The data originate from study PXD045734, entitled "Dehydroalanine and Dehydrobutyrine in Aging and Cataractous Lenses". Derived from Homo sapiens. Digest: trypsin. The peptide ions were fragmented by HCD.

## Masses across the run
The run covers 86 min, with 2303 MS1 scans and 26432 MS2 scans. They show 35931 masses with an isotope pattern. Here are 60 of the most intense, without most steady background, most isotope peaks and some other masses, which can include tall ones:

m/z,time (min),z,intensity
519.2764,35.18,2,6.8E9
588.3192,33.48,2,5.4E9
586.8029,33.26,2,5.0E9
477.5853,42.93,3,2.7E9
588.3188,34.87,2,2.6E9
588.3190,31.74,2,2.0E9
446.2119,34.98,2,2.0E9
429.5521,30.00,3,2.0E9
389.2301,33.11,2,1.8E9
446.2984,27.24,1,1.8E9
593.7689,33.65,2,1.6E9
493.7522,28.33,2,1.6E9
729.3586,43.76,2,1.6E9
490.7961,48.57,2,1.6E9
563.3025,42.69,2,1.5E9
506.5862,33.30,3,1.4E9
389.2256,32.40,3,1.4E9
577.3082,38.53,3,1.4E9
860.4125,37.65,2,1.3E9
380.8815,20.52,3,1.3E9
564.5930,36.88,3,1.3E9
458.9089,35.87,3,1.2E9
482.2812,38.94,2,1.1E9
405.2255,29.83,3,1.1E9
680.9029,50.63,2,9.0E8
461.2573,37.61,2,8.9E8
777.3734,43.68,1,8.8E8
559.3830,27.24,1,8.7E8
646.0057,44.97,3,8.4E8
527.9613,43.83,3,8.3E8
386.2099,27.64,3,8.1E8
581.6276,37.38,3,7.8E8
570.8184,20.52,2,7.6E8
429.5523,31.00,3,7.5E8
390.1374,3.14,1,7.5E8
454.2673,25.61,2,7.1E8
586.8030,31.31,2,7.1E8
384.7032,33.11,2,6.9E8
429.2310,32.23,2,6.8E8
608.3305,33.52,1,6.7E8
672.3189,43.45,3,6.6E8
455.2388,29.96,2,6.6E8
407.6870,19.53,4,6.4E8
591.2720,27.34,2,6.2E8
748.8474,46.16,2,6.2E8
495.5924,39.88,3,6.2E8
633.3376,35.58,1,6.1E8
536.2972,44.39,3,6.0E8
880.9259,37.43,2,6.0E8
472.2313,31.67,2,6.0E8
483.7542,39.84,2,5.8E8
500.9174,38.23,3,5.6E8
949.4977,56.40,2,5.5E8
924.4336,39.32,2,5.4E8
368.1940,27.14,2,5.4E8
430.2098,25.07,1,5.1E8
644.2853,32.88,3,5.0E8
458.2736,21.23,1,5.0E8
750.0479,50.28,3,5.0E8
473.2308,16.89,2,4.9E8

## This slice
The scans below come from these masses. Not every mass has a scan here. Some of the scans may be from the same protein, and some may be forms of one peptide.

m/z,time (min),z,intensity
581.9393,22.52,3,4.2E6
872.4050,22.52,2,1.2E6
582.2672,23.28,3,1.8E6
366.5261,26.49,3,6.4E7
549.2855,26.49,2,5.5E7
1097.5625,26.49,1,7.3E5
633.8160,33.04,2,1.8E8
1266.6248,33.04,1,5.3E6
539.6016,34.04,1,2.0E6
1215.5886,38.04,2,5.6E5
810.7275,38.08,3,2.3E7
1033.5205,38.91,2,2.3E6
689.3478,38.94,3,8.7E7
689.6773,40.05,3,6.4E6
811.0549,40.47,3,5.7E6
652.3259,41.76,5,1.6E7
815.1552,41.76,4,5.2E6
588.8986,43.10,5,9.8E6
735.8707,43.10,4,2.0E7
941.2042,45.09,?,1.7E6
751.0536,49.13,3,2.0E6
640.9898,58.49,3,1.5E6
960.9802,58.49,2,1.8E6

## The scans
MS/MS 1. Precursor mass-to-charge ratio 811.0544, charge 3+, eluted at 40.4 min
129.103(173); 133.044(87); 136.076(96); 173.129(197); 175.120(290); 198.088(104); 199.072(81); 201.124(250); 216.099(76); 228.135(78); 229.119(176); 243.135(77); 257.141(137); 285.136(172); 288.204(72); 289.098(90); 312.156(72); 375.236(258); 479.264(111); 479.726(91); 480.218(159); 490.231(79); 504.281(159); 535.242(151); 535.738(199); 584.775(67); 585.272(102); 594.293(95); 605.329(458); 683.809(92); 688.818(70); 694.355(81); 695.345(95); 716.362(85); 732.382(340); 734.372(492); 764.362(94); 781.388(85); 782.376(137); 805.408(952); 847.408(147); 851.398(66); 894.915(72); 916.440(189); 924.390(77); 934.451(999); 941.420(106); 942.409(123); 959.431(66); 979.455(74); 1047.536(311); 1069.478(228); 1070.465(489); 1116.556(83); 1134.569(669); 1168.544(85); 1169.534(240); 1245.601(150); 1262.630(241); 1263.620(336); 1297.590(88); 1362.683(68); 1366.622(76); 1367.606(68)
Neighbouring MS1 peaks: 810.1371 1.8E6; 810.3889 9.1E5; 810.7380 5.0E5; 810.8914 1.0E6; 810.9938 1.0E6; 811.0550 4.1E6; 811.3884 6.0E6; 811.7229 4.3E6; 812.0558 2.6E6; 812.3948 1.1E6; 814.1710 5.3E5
Interpretation: VELHN[Deamidated]TSC[Carbamidomethyl]QVQSLQ[Deamidated]AETESLR (probable) / VELHNTSC[Carbamidomethyl]QVQ[Deamidated]SLQ[Deamidated]AETESLR (unlikely)
What each peak is for the leading candidate: immonium C(cam) at 133.044, y1 at 175.120, internal QS-18 at 198.088, a2 at 201.124, internal QS at 216.099, internal QV at 228.135, b2 at 229.119, internal EL at 243.135, y2 at 288.204, internal C[Carbamidomethyl]Q at 289.098, y3 at 375.236, b4 at 479.264, y4 at 504.281, b9(2+) at 535.738, b10(2+) at 585.272, b5 at 594.293, y5 at 605.329, b12-18(2+) at 683.809, b6 at 695.345, y6-18 at 716.362, y6 at 734.372, b7-18 at 764.362, b7 at 782.376, y7 at 805.408, y8-18 at 916.440, b8-18 at 924.390, y8 at 934.451, b8 at 942.409, y9 at 1047.536, b9 at 1070.465, y10-18 at 1116.556, y10 at 1134.569, b10 at 1169.534, y11-17 at 1245.601, y11 at 1262.630, b11 at 1297.590, b12-18 at 1366.622, b12-17 at 1367.606

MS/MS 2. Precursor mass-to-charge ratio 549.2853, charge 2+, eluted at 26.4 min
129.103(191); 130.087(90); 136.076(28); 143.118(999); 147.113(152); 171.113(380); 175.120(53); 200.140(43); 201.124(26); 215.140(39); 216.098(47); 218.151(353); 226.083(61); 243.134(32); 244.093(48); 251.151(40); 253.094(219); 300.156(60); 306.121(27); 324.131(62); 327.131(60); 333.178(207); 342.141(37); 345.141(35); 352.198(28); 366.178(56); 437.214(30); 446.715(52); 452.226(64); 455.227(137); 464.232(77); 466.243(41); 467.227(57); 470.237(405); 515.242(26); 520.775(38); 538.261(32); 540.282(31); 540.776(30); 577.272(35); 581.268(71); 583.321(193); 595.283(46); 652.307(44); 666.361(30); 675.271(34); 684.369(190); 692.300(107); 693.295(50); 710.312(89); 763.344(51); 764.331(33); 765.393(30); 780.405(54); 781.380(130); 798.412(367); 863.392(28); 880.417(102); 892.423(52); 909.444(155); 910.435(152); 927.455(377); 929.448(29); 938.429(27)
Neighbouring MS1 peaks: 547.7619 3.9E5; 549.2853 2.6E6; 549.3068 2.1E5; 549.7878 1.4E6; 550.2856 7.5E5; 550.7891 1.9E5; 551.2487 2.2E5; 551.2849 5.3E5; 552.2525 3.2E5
Interpretation: GLENTLHDAK (confident)
What each peak is: y1-18 at 129.103, y1-17 at 130.087, a2 at 143.118, y1 at 147.113, b2 at 171.113, y2-18 at 200.140, y2-17 at 201.124, internal TL at 215.140, internal NT at 216.098, y2 at 218.151, internal EN-18 at 226.083, internal LE at 243.134, internal EN at 244.093, internal LH at 251.151, internal HD at 253.094, b3 at 300.156, internal HDA at 324.131, internal ENT-18 at 327.131, y3 at 333.178, internal ENT at 345.141, internal TLH at 352.198, internal LHD at 366.178, internal LHDA at 437.214, y4-18 at 452.226, y8-18(2+) at 455.227, y8(2+) at 464.232, internal NTLH at 466.243, b9-18(2+) at 467.227, y4 at 470.237, b5 at 515.242, y9(2+) at 520.775, p-18(2+) at 540.282, p-17(2+) at 540.776, y5 at 583.321, y6-18 at 666.361, y6 at 684.369, b7 at 765.393, y7-18 at 780.405, y7-17 at 781.380, y7 at 798.412, b8-17 at 863.392, b8 at 880.417, y8-18 at 909.444, y8-17 at 910.435, y8 at 927.455

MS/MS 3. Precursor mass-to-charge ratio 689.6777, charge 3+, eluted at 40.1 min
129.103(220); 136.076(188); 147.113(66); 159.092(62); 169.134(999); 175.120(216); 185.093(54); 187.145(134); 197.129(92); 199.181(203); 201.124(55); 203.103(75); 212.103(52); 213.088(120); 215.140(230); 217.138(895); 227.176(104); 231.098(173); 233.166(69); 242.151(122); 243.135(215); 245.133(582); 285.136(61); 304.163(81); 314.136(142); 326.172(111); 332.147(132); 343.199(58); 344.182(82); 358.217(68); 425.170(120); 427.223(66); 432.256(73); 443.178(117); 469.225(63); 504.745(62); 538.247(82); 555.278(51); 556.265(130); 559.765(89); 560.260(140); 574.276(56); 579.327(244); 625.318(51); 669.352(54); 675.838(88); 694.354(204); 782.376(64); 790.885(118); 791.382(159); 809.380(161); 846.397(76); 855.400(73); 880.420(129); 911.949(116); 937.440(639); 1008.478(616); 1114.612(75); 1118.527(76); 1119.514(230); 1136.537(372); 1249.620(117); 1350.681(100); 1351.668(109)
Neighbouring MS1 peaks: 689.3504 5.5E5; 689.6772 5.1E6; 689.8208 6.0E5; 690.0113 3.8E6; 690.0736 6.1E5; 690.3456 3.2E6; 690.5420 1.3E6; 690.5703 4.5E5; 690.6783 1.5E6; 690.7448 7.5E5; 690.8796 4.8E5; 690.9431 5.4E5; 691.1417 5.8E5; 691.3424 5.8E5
Interpretation: LMLQ[Deamidated]TETIQAGADDFKER (probable)
What each peak is: y1 at 175.120, internal TI-28 at 187.145, internal TI-18 at 197.129, internal Q[Deamidated]T-28 at 203.103, internal Q[Deamidated]T-18 at 213.088, internal TI at 215.140, a2 at 217.138, internal Q[Deamidated]T at 231.098, internal IQ at 242.151, internal LQ[Deamidated] at 243.135, b2 at 245.133, y2 at 304.163, internal TET-18 at 314.136, internal LQ[Deamidated]T-18 at 326.172, internal TET at 332.147, internal TIQ at 343.199, internal LQ[Deamidated]T at 344.182, b3 at 358.217, y3 at 432.256, y8(2+) at 469.225, y9(2+) at 504.745, y10-18(2+) at 559.765, y10-17(2+) at 560.260, y4 at 579.327, y11(2+) at 625.318, y12(2+) at 675.838, y5 at 694.354, y14-17(2+) at 782.376, y14(2+) at 790.885, y14(2+) iso1 at 791.382, y6 at 809.380, y15-18(2+) at 846.397, y15(2+) at 855.400, y7 at 880.420, y16(2+) at 911.949, y8 at 937.440, y9 at 1008.478, y10-18 at 1118.527, y10-17 at 1119.514, y10 at 1136.537, y11 at 1249.620, y12 at 1350.681

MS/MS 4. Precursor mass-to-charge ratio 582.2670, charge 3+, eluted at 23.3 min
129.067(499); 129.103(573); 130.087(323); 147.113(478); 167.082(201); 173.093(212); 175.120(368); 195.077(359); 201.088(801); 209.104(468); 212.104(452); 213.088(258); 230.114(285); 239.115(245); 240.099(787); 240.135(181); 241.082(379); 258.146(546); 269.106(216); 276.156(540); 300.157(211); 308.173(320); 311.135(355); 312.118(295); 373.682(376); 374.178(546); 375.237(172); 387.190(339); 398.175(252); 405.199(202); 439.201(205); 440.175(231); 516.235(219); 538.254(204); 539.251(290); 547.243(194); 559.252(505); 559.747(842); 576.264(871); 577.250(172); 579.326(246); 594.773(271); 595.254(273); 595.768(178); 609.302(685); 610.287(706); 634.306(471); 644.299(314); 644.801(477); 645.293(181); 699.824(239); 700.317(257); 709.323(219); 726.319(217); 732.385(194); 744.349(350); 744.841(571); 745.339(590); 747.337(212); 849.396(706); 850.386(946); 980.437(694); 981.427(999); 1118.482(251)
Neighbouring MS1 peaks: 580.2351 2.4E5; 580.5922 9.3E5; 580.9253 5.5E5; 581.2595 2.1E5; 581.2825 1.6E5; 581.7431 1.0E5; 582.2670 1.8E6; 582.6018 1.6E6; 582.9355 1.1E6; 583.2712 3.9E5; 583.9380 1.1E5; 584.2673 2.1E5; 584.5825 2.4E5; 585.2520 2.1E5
Interpretation: QQAEVAHMSQ[Deamidated]TQEEK (likely)
What each peak is: y1-18 at 129.103, y1-17 at 130.087, y1 at 147.113, internal AE-28 at 173.093, internal AE at 201.088, internal AH at 209.104, internal TQ-18 at 212.104, internal TQ at 230.114, b2-18 at 239.115, b2-17 at 240.099, y2-18 at 258.146, internal HM at 269.106, y2 at 276.156, internal AEV at 300.157, internal VAH at 308.173, b3-17 at 311.135, b7-18(2+) at 373.682, b7-17(2+) at 374.178, y3-18 at 387.190, y3 at 405.199, b4-18 at 439.201, b4-17 at 440.175, y4-17 at 516.235, b5-17 at 539.251, b10-18(2+) at 547.243, y9(2+) at 559.747, p-18(3+) at 576.264, b6-18 at 609.302, b6-17 at 610.287, y5 at 634.306, y11(2+) at 644.801, y12-18(2+) at 700.317, y12(2+) at 709.323, b13-18(2+) at 726.319, y13(2+) at 744.841, y6-18 at 745.339, b7-17 at 747.337, y7 at 850.386, y8 at 981.427, y9 at 1118.482

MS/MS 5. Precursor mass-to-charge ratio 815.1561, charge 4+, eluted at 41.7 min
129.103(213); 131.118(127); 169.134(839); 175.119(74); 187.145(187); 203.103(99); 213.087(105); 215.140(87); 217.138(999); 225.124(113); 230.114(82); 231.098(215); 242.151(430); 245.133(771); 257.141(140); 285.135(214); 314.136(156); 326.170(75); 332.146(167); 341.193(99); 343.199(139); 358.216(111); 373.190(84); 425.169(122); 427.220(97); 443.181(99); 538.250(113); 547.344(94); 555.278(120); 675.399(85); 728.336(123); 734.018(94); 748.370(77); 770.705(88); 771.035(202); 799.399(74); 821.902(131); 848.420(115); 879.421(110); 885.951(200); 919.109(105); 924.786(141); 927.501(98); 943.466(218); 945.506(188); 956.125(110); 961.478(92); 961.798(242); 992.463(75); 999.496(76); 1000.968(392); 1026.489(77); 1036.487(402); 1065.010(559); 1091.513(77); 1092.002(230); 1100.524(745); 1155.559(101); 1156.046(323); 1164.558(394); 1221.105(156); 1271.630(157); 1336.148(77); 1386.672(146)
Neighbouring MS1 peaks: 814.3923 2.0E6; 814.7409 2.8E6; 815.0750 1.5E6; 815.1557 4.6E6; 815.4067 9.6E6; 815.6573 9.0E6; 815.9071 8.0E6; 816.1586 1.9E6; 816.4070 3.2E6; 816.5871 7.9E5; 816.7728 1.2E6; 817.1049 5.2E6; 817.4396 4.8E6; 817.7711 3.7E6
Interpretation: LMLQTETIQAGADDFKERYENEQPFRK (confident)
What each peak is: y1-18 at 129.103, internal TI-28 at 187.145, internal TE-28 at 203.103, internal TE-18 at 213.087, internal TI at 215.140, a2 at 217.138, internal QT at 230.114, internal TE at 231.098, internal LQ at 242.151, b2 at 245.133, internal TET-18 at 314.136, internal TET at 332.146, internal LQT at 343.199, b3 at 358.216, internal MLQ at 373.190, y4 at 547.344, y5 at 675.399, y18(3+) at 734.018, y11(2+) at 748.370, b7-18 at 799.399, y13(2+) at 885.951, y23(3+) at 924.786, y14(2+) at 943.466, y15-17(2+) at 992.463, y15(2+) at 1000.968, y16(2+) at 1036.487, y17(2+) at 1065.010, y18-18(2+) at 1091.513, y18-17(2+) at 1092.002, y18(2+) at 1100.524, y19-18(2+) at 1155.559, y19-17(2+) at 1156.046, y19(2+) at 1164.558, y20(2+) at 1221.105, y21(2+) at 1271.630, y22(2+) at 1336.148, y23(2+) at 1386.672

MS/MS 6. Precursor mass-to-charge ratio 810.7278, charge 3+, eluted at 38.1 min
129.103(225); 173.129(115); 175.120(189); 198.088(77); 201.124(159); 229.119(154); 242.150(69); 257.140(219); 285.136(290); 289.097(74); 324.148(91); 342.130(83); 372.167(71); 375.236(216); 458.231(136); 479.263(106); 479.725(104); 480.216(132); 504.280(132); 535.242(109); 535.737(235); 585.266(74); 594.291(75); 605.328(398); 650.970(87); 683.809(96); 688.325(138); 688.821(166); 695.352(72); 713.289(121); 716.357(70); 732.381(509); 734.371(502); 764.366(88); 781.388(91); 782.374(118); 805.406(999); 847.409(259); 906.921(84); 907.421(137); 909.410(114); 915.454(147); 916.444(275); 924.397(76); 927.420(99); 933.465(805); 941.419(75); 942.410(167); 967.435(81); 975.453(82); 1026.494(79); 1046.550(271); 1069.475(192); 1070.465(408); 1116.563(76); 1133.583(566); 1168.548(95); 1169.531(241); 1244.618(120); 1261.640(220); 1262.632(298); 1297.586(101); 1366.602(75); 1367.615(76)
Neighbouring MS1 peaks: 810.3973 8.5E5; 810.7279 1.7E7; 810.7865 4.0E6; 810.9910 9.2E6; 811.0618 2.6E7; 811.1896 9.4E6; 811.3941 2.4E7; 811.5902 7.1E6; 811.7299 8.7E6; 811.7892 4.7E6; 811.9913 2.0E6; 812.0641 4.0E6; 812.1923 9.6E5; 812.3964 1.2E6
Compared with scan 1, the neutral mass is about 0.98 Da lighter. Shared peaks include that scan's b10(2+), b11, y1, y3, y4, y5, y6 and y7. Shifted by that mass: that scan's y8 to 933.465, y9 to 1046.550, y10 to 1133.583, y11 to 1261.640.
Interpretation: VELHN[Deamidated]TSC[Carbamidomethyl]QVQSLQAETESLR (probable)
What each peak is: y1 at 175.120, a2 at 201.124, b2 at 229.119, internal LQ at 242.150, internal C[Carbamidomethyl]Q at 289.097, y3 at 375.236, y8-18(2+) at 458.231, b4 at 479.263, y4 at 504.280, b9(2+) at 535.737, b10(2+) at 585.266, b5 at 594.291, y5 at 605.328, b12-18(2+) at 683.809, y6-18 at 716.357, y6 at 734.371, b7-18 at 764.366, b7 at 782.374, y7 at 805.406, y8-18 at 915.454, y8-17 at 916.444, b8-18 at 924.397, y8 at 933.465, b8 at 942.410, y9 at 1046.550, b9 at 1070.465, y10-17 at 1116.563, y10 at 1133.583, b10 at 1169.531, y11-17 at 1244.618, y11 at 1261.640, b11 at 1297.586, b12-18 at 1366.602, b12-18 iso1 at 1367.615

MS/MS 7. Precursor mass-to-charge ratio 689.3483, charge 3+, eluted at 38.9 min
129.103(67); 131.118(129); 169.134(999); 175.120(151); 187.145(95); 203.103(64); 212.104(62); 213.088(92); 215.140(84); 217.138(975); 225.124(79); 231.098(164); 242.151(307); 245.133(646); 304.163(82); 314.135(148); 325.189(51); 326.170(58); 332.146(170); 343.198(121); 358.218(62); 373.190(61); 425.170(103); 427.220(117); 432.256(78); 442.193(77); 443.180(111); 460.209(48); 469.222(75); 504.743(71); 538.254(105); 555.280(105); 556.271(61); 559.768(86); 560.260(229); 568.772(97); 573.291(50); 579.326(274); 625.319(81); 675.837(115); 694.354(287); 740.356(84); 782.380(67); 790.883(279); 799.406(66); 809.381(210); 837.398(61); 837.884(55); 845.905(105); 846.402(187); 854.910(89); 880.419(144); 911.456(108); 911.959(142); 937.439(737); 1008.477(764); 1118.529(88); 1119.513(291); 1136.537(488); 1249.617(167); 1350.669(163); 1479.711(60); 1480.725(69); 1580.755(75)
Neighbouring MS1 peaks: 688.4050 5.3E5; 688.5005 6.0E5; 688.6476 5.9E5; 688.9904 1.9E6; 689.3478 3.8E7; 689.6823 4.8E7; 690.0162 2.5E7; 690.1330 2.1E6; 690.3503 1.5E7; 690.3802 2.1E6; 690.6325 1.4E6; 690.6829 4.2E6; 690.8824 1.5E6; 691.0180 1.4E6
Relative to scan 3, the neutral mass is about 0.99 Da lighter. The peaks in common include scan 3's y9, y9(2+), y10, y11, y11(2+), y12, y12(2+) and y14(2+). Moved by the same mass, divided by the ion's charge: that scan's y15(2+) to 854.910, y16(2+) to 911.456.
Interpretation: LMLQTETIQAGADDFKER (confident)
What each peak is: y1 at 175.120, internal TI-28 at 187.145, internal TE-28 at 203.103, internal TE-18 at 213.088, internal TI at 215.140, a2 at 217.138, internal TE at 231.098, internal LQ at 242.151, b2 at 245.133, y2 at 304.163, internal TET-18 at 314.135, internal LQT-18 at 325.189, internal TET at 332.146, internal LQT at 343.198, b3 at 358.218, internal MLQ at 373.190, y3 at 432.256, internal QTET at 460.209, y8(2+) at 469.222, y9(2+) at 504.743, y10-18(2+) at 559.768, y10-17(2+) at 560.260, y10(2+) at 568.772, y4 at 579.326, y11(2+) at 625.319, y12(2+) at 675.837, y5 at 694.354, y13(2+) at 740.356, y14(2+) at 790.883, b7-18 at 799.406, y6 at 809.381, y15-18(2+) at 845.905, y15-17(2+) at 846.402, y15(2+) at 854.910, y7 at 880.419, y16(2+) at 911.456, y16(2+) iso1 at 911.959, y8 at 937.439, y9 at 1008.477, y10-18 at 1118.529, y10-17 at 1119.513, y10 at 1136.537, y11 at 1249.617, y12 at 1350.669, y13 at 1479.711, y13 iso1 at 1480.725, y14 at 1580.755

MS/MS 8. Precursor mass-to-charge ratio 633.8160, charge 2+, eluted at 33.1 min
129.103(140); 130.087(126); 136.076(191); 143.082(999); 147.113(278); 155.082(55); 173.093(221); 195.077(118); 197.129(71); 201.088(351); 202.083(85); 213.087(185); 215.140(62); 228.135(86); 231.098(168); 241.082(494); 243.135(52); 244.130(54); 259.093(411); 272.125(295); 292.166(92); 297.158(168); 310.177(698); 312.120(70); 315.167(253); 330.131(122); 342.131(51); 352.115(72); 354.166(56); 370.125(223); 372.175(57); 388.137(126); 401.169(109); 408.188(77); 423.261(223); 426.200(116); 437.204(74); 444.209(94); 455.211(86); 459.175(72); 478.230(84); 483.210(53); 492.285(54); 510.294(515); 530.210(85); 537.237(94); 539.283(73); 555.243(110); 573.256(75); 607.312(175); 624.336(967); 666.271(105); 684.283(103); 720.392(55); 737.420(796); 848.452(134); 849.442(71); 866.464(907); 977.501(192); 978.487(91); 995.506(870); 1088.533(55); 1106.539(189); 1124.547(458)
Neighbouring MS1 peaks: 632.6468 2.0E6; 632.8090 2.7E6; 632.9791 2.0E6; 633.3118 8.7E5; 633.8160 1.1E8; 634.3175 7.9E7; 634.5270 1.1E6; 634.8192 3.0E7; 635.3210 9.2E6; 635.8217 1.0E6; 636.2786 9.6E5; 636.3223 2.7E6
Interpretation: AAEEEINSLYK (confident)
What each peak is: y1-18 at 129.103, y1-17 at 130.087, immonium Y at 136.076, b2 at 143.082, y1 at 147.113, internal AE-28 at 173.093, internal AE at 201.088, internal NS at 202.083, internal EI-28 at 215.140, internal IN at 228.135, internal EE-28 at 231.098, internal EE-18 at 241.082, internal EI at 243.135, a3 at 244.130, internal EE at 259.093, b3 at 272.125, y2-18 at 292.166, internal INS-18 at 297.158, y2 at 310.177, internal AEE-18 at 312.120, internal INS at 315.167, internal AEE at 330.131, internal EEI-18 at 354.166, internal EEE-18 at 370.125, internal EEI at 372.175, internal EEE at 388.137, b4 at 401.169, y3 at 423.261, internal EINS at 444.209, internal AEEE at 459.175, internal NSLY at 478.230, y4-18 at 492.285, y4 at 510.294, b5 at 530.210, y5-17 at 607.312, y5 at 624.336, y6-17 at 720.392, y6 at 737.420, y7-18 at 848.452, y7-17 at 849.442, y7 at 866.464, y8-18 at 977.501, y8-17 at 978.487, y8 at 995.506, y9-18 at 1106.539, y9 at 1124.547

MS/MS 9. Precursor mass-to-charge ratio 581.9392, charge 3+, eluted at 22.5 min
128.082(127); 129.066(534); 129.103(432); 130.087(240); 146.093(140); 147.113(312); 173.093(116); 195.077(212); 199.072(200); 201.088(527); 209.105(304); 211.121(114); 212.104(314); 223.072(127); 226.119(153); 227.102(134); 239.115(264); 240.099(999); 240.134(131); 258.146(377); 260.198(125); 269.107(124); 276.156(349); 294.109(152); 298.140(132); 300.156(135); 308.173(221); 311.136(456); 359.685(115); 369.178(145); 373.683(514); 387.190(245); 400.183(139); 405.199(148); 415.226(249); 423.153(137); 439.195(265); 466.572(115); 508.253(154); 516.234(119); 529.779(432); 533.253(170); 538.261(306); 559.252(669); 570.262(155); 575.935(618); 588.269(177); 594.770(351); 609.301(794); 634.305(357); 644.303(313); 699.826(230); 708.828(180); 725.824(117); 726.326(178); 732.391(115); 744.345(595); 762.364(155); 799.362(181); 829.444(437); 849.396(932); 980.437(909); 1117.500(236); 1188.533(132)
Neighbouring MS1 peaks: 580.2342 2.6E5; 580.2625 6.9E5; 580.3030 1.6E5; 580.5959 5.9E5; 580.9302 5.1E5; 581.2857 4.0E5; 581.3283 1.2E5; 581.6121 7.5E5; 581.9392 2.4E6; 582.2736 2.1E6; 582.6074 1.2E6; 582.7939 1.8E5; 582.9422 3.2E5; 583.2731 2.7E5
Interpretation: QQAEVAHMSQTQEEK (confident)
What each peak is: y1-18 at 129.103, y1-17 at 130.087, y1 at 147.113, internal AE-28 at 173.093, internal AE at 201.088, internal AH at 209.105, b2-18 at 239.115, b2-17 at 240.099, y2-18 at 258.146, internal HM at 269.107, y2 at 276.156, internal AEV at 300.156, internal VAH at 308.173, b3-17 at 311.136, b7-18(2+) at 373.683, y3-18 at 387.190, y3 at 405.199, b4-18 at 439.195, y4-17 at 516.234, y4 at 533.253, b5-18 at 538.261, y9(2+) at 559.252, p-18(3+) at 575.935, y10(2+) at 594.770, b6-18 at 609.301, y5 at 634.305, y11(2+) at 644.303, y12-18(2+) at 699.826, y12(2+) at 708.828, b13-18(2+) at 725.824, b13-18(2+) iso1 at 726.326, y13(2+) at 744.345, y6 at 762.364, y7 at 849.396, y8 at 980.437, y9 at 1117.500, y10 at 1188.533

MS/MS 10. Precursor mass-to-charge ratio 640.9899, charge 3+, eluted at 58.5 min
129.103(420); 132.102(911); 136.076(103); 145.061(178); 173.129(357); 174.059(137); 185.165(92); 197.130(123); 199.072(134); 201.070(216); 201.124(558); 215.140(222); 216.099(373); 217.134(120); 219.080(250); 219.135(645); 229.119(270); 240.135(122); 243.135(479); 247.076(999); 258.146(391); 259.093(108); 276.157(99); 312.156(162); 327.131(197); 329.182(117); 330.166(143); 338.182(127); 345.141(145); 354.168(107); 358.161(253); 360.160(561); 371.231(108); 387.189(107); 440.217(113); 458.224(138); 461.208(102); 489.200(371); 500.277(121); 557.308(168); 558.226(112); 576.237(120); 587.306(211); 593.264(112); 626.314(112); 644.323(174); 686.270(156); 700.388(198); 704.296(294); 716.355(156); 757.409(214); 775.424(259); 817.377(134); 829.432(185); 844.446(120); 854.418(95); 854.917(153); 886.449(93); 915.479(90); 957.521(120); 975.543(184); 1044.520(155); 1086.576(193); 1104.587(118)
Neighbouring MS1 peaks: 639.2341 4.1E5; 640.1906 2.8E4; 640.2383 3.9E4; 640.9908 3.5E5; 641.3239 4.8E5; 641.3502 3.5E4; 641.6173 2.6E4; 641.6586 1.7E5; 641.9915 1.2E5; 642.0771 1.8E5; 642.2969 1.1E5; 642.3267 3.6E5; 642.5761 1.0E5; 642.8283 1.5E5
Interpretation: MDLESQIESLKEELGSL (confident)
What each peak is: y1 at 132.102, internal GS at 145.061, y2-18 at 201.124, internal LE-28 at 215.140, internal SQ at 216.099, a2 at 219.080, y2 at 219.135, internal DL at 229.119, internal LE at 243.135, b2 at 247.076, y3-18 at 258.146, internal EE at 259.093, y3 at 276.157, internal LES-18 at 312.156, internal ESQ-18 at 327.131, internal SQI at 329.182, internal LES at 330.166, internal ESQ at 345.141, internal DLE at 358.161, b3 at 360.160, y4-18 at 371.231, internal KEE at 387.189, internal LESQ at 458.224, a4 at 461.208, b4 at 489.200, y5-18 at 500.277, b5-18 at 558.226, b5 at 576.237, b6 at 704.296, y7-18 at 757.409, y7 at 775.424, b7 at 817.377, y15-17(2+) at 829.432, y16-18(2+) at 886.449, y9-18 at 957.521, y9 at 975.543, y10-18 at 1086.576, y10 at 1104.587

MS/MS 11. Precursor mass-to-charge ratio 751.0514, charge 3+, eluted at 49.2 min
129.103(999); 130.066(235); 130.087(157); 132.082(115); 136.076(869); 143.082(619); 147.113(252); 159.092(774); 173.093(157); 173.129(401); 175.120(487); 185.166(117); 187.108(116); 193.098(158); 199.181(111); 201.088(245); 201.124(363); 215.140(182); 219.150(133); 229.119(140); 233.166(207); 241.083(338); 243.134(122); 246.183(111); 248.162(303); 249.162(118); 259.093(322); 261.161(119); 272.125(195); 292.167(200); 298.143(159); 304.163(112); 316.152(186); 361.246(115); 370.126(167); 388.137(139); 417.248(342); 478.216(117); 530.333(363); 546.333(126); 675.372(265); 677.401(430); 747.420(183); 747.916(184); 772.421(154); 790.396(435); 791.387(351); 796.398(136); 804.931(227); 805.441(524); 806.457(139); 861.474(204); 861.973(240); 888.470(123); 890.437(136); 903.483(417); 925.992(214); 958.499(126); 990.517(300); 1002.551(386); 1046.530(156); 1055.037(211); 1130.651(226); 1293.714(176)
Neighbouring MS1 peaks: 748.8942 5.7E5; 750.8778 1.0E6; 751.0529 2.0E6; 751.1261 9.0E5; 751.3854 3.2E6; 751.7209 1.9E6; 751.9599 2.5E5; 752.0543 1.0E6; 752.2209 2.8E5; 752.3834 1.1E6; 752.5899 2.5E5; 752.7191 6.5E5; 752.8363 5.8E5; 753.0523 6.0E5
Relative to scan 8, the neutral mass is about 984.51 Da heavier. Recurring here: scan 8's b2, b3 and y1.
Interpretation: AAEEEIN[Deamidated]SLYKVIDEANLTK (confident)
What each peak is: y1-18 at 129.103, y1-17 at 130.087, immonium Y at 136.076, b2 at 143.082, y1 at 147.113, y2 at 248.162, b3 at 272.125, internal IN[Deamidated]S-18 at 298.143, internal IN[Deamidated]S at 316.152, y3 at 361.246, internal EEE-18 at 370.126, internal EEE at 388.137, y5 at 546.333, y6 at 675.372, y13(2+) at 747.420, y13(2+) iso1 at 747.916, y7 at 790.396, y14(2+) at 804.931, y15(2+) at 861.474, y15(2+) iso1 at 861.973, y8 at 903.483, y16(2+) at 925.992, y17(2+) at 990.517, y9 at 1002.551, y18-17(2+) at 1046.530, y18(2+) at 1055.037, y10 at 1130.651, y11 at 1293.714

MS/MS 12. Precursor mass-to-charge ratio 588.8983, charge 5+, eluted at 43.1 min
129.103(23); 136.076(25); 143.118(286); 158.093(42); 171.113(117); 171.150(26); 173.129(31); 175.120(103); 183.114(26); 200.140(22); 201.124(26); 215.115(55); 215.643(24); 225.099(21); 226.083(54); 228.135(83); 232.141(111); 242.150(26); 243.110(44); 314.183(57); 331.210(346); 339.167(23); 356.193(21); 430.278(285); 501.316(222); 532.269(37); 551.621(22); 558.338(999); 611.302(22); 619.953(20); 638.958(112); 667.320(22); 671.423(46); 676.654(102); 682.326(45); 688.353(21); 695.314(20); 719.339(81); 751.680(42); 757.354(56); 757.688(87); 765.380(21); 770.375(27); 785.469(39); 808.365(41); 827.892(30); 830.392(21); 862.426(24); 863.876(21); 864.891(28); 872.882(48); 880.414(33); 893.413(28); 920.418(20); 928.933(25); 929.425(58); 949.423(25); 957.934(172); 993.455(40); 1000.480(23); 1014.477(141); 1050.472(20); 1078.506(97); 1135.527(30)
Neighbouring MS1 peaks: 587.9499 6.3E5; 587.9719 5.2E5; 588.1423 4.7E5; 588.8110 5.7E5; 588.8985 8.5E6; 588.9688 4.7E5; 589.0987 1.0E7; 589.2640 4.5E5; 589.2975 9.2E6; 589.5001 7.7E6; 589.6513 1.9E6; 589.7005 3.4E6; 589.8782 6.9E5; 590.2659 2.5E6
Interpretation: GLENTLHDAKHWHDMELQNLGAVVGR (confident)
What each peak is: a2 at 143.118, y1-17 at 158.093, b2 at 171.113, y1 at 175.120, internal AK at 200.140, y2-17 at 215.115, y4(2+) at 215.643, internal NL at 228.135, y2 at 232.141, internal LQ at 242.150, internal QN at 243.110, y3-17 at 314.183, y3 at 331.210, internal LQN at 356.193, y4 at 430.278, y5 at 501.316, y6 at 558.338, b6-17 at 611.302, b16(3+) at 638.958, y7 at 671.423, b17(3+) at 676.654, b18(3+) at 719.339, b19(3+) at 757.354, b19(3+) iso1 at 757.688, b13(2+) at 770.375, y8 at 785.469, b14(2+) at 827.892, b8 at 880.414, b15(2+) at 893.413, b16-17(2+) at 949.423, b16(2+) at 957.934, b17(2+) at 1014.477, b18(2+) at 1078.506, b19(2+) at 1135.527

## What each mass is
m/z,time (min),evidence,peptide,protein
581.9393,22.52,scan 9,QQAEVAHMSQTQEEK,BFSP2
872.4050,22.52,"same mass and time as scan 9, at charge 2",QQAEVAHMSQTQEEK,BFSP2
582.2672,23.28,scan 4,QQAEVAHMSQ[Deamidated]TQEEK (uncertain),"BFSP2, if the peptide is right"
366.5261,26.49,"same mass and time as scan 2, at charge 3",GLENTLHDAK,BFSP2
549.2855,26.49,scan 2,GLENTLHDAK,BFSP2
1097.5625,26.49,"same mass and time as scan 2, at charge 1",GLENTLHDAK,BFSP2
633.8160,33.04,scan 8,AAEEEINSLYK,BFSP2
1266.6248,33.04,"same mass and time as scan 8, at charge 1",AAEEEINSLYK,BFSP2
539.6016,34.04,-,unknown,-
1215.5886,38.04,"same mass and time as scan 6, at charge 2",VELHN[Deamidated]TSC[Carbamidomethyl]QVQSLQAETESLR,BFSP2
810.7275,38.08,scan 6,VELHN[Deamidated]TSC[Carbamidomethyl]QVQSLQAETESLR,BFSP2
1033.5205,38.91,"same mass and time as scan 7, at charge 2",LMLQTETIQAGADDFKER,BFSP2
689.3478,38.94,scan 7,LMLQTETIQAGADDFKER,BFSP2
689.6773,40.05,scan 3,LMLQ[Deamidated]TETIQAGADDFKER,BFSP2
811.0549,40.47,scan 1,VELHN[Deamidated]TSC[Carbamidomethyl]QVQSLQ[Deamidated]AETESLR (site uncertain),BFSP2
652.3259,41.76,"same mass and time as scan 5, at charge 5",LMLQTETIQAGADDFKERYENEQPFRK,BFSP2
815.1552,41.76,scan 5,LMLQTETIQAGADDFKERYENEQPFRK,BFSP2
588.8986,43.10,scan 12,GLENTLHDAKHWHDMELQNLGAVVGR,BFSP2
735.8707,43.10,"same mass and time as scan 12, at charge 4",GLENTLHDAKHWHDMELQNLGAVVGR,BFSP2
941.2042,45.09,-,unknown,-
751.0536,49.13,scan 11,AAEEEIN[Deamidated]SLYKVIDEANLTK,BFSP2
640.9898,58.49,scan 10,MDLESQIESLKEELGSL,BFSP2
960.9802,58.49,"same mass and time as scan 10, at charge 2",MDLESQIESLKEELGSL,BFSP2

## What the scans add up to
- Scans 1, 2, 3, 5, 6, 7, 8, 9, 10, 11 and 12: 9 peptides of Phakinin (BFSP2, Q13515). These scans cover residues 174-237, 298-312, 319-339 and 344-369 of its 415 residues. Scan 4 may belong here too.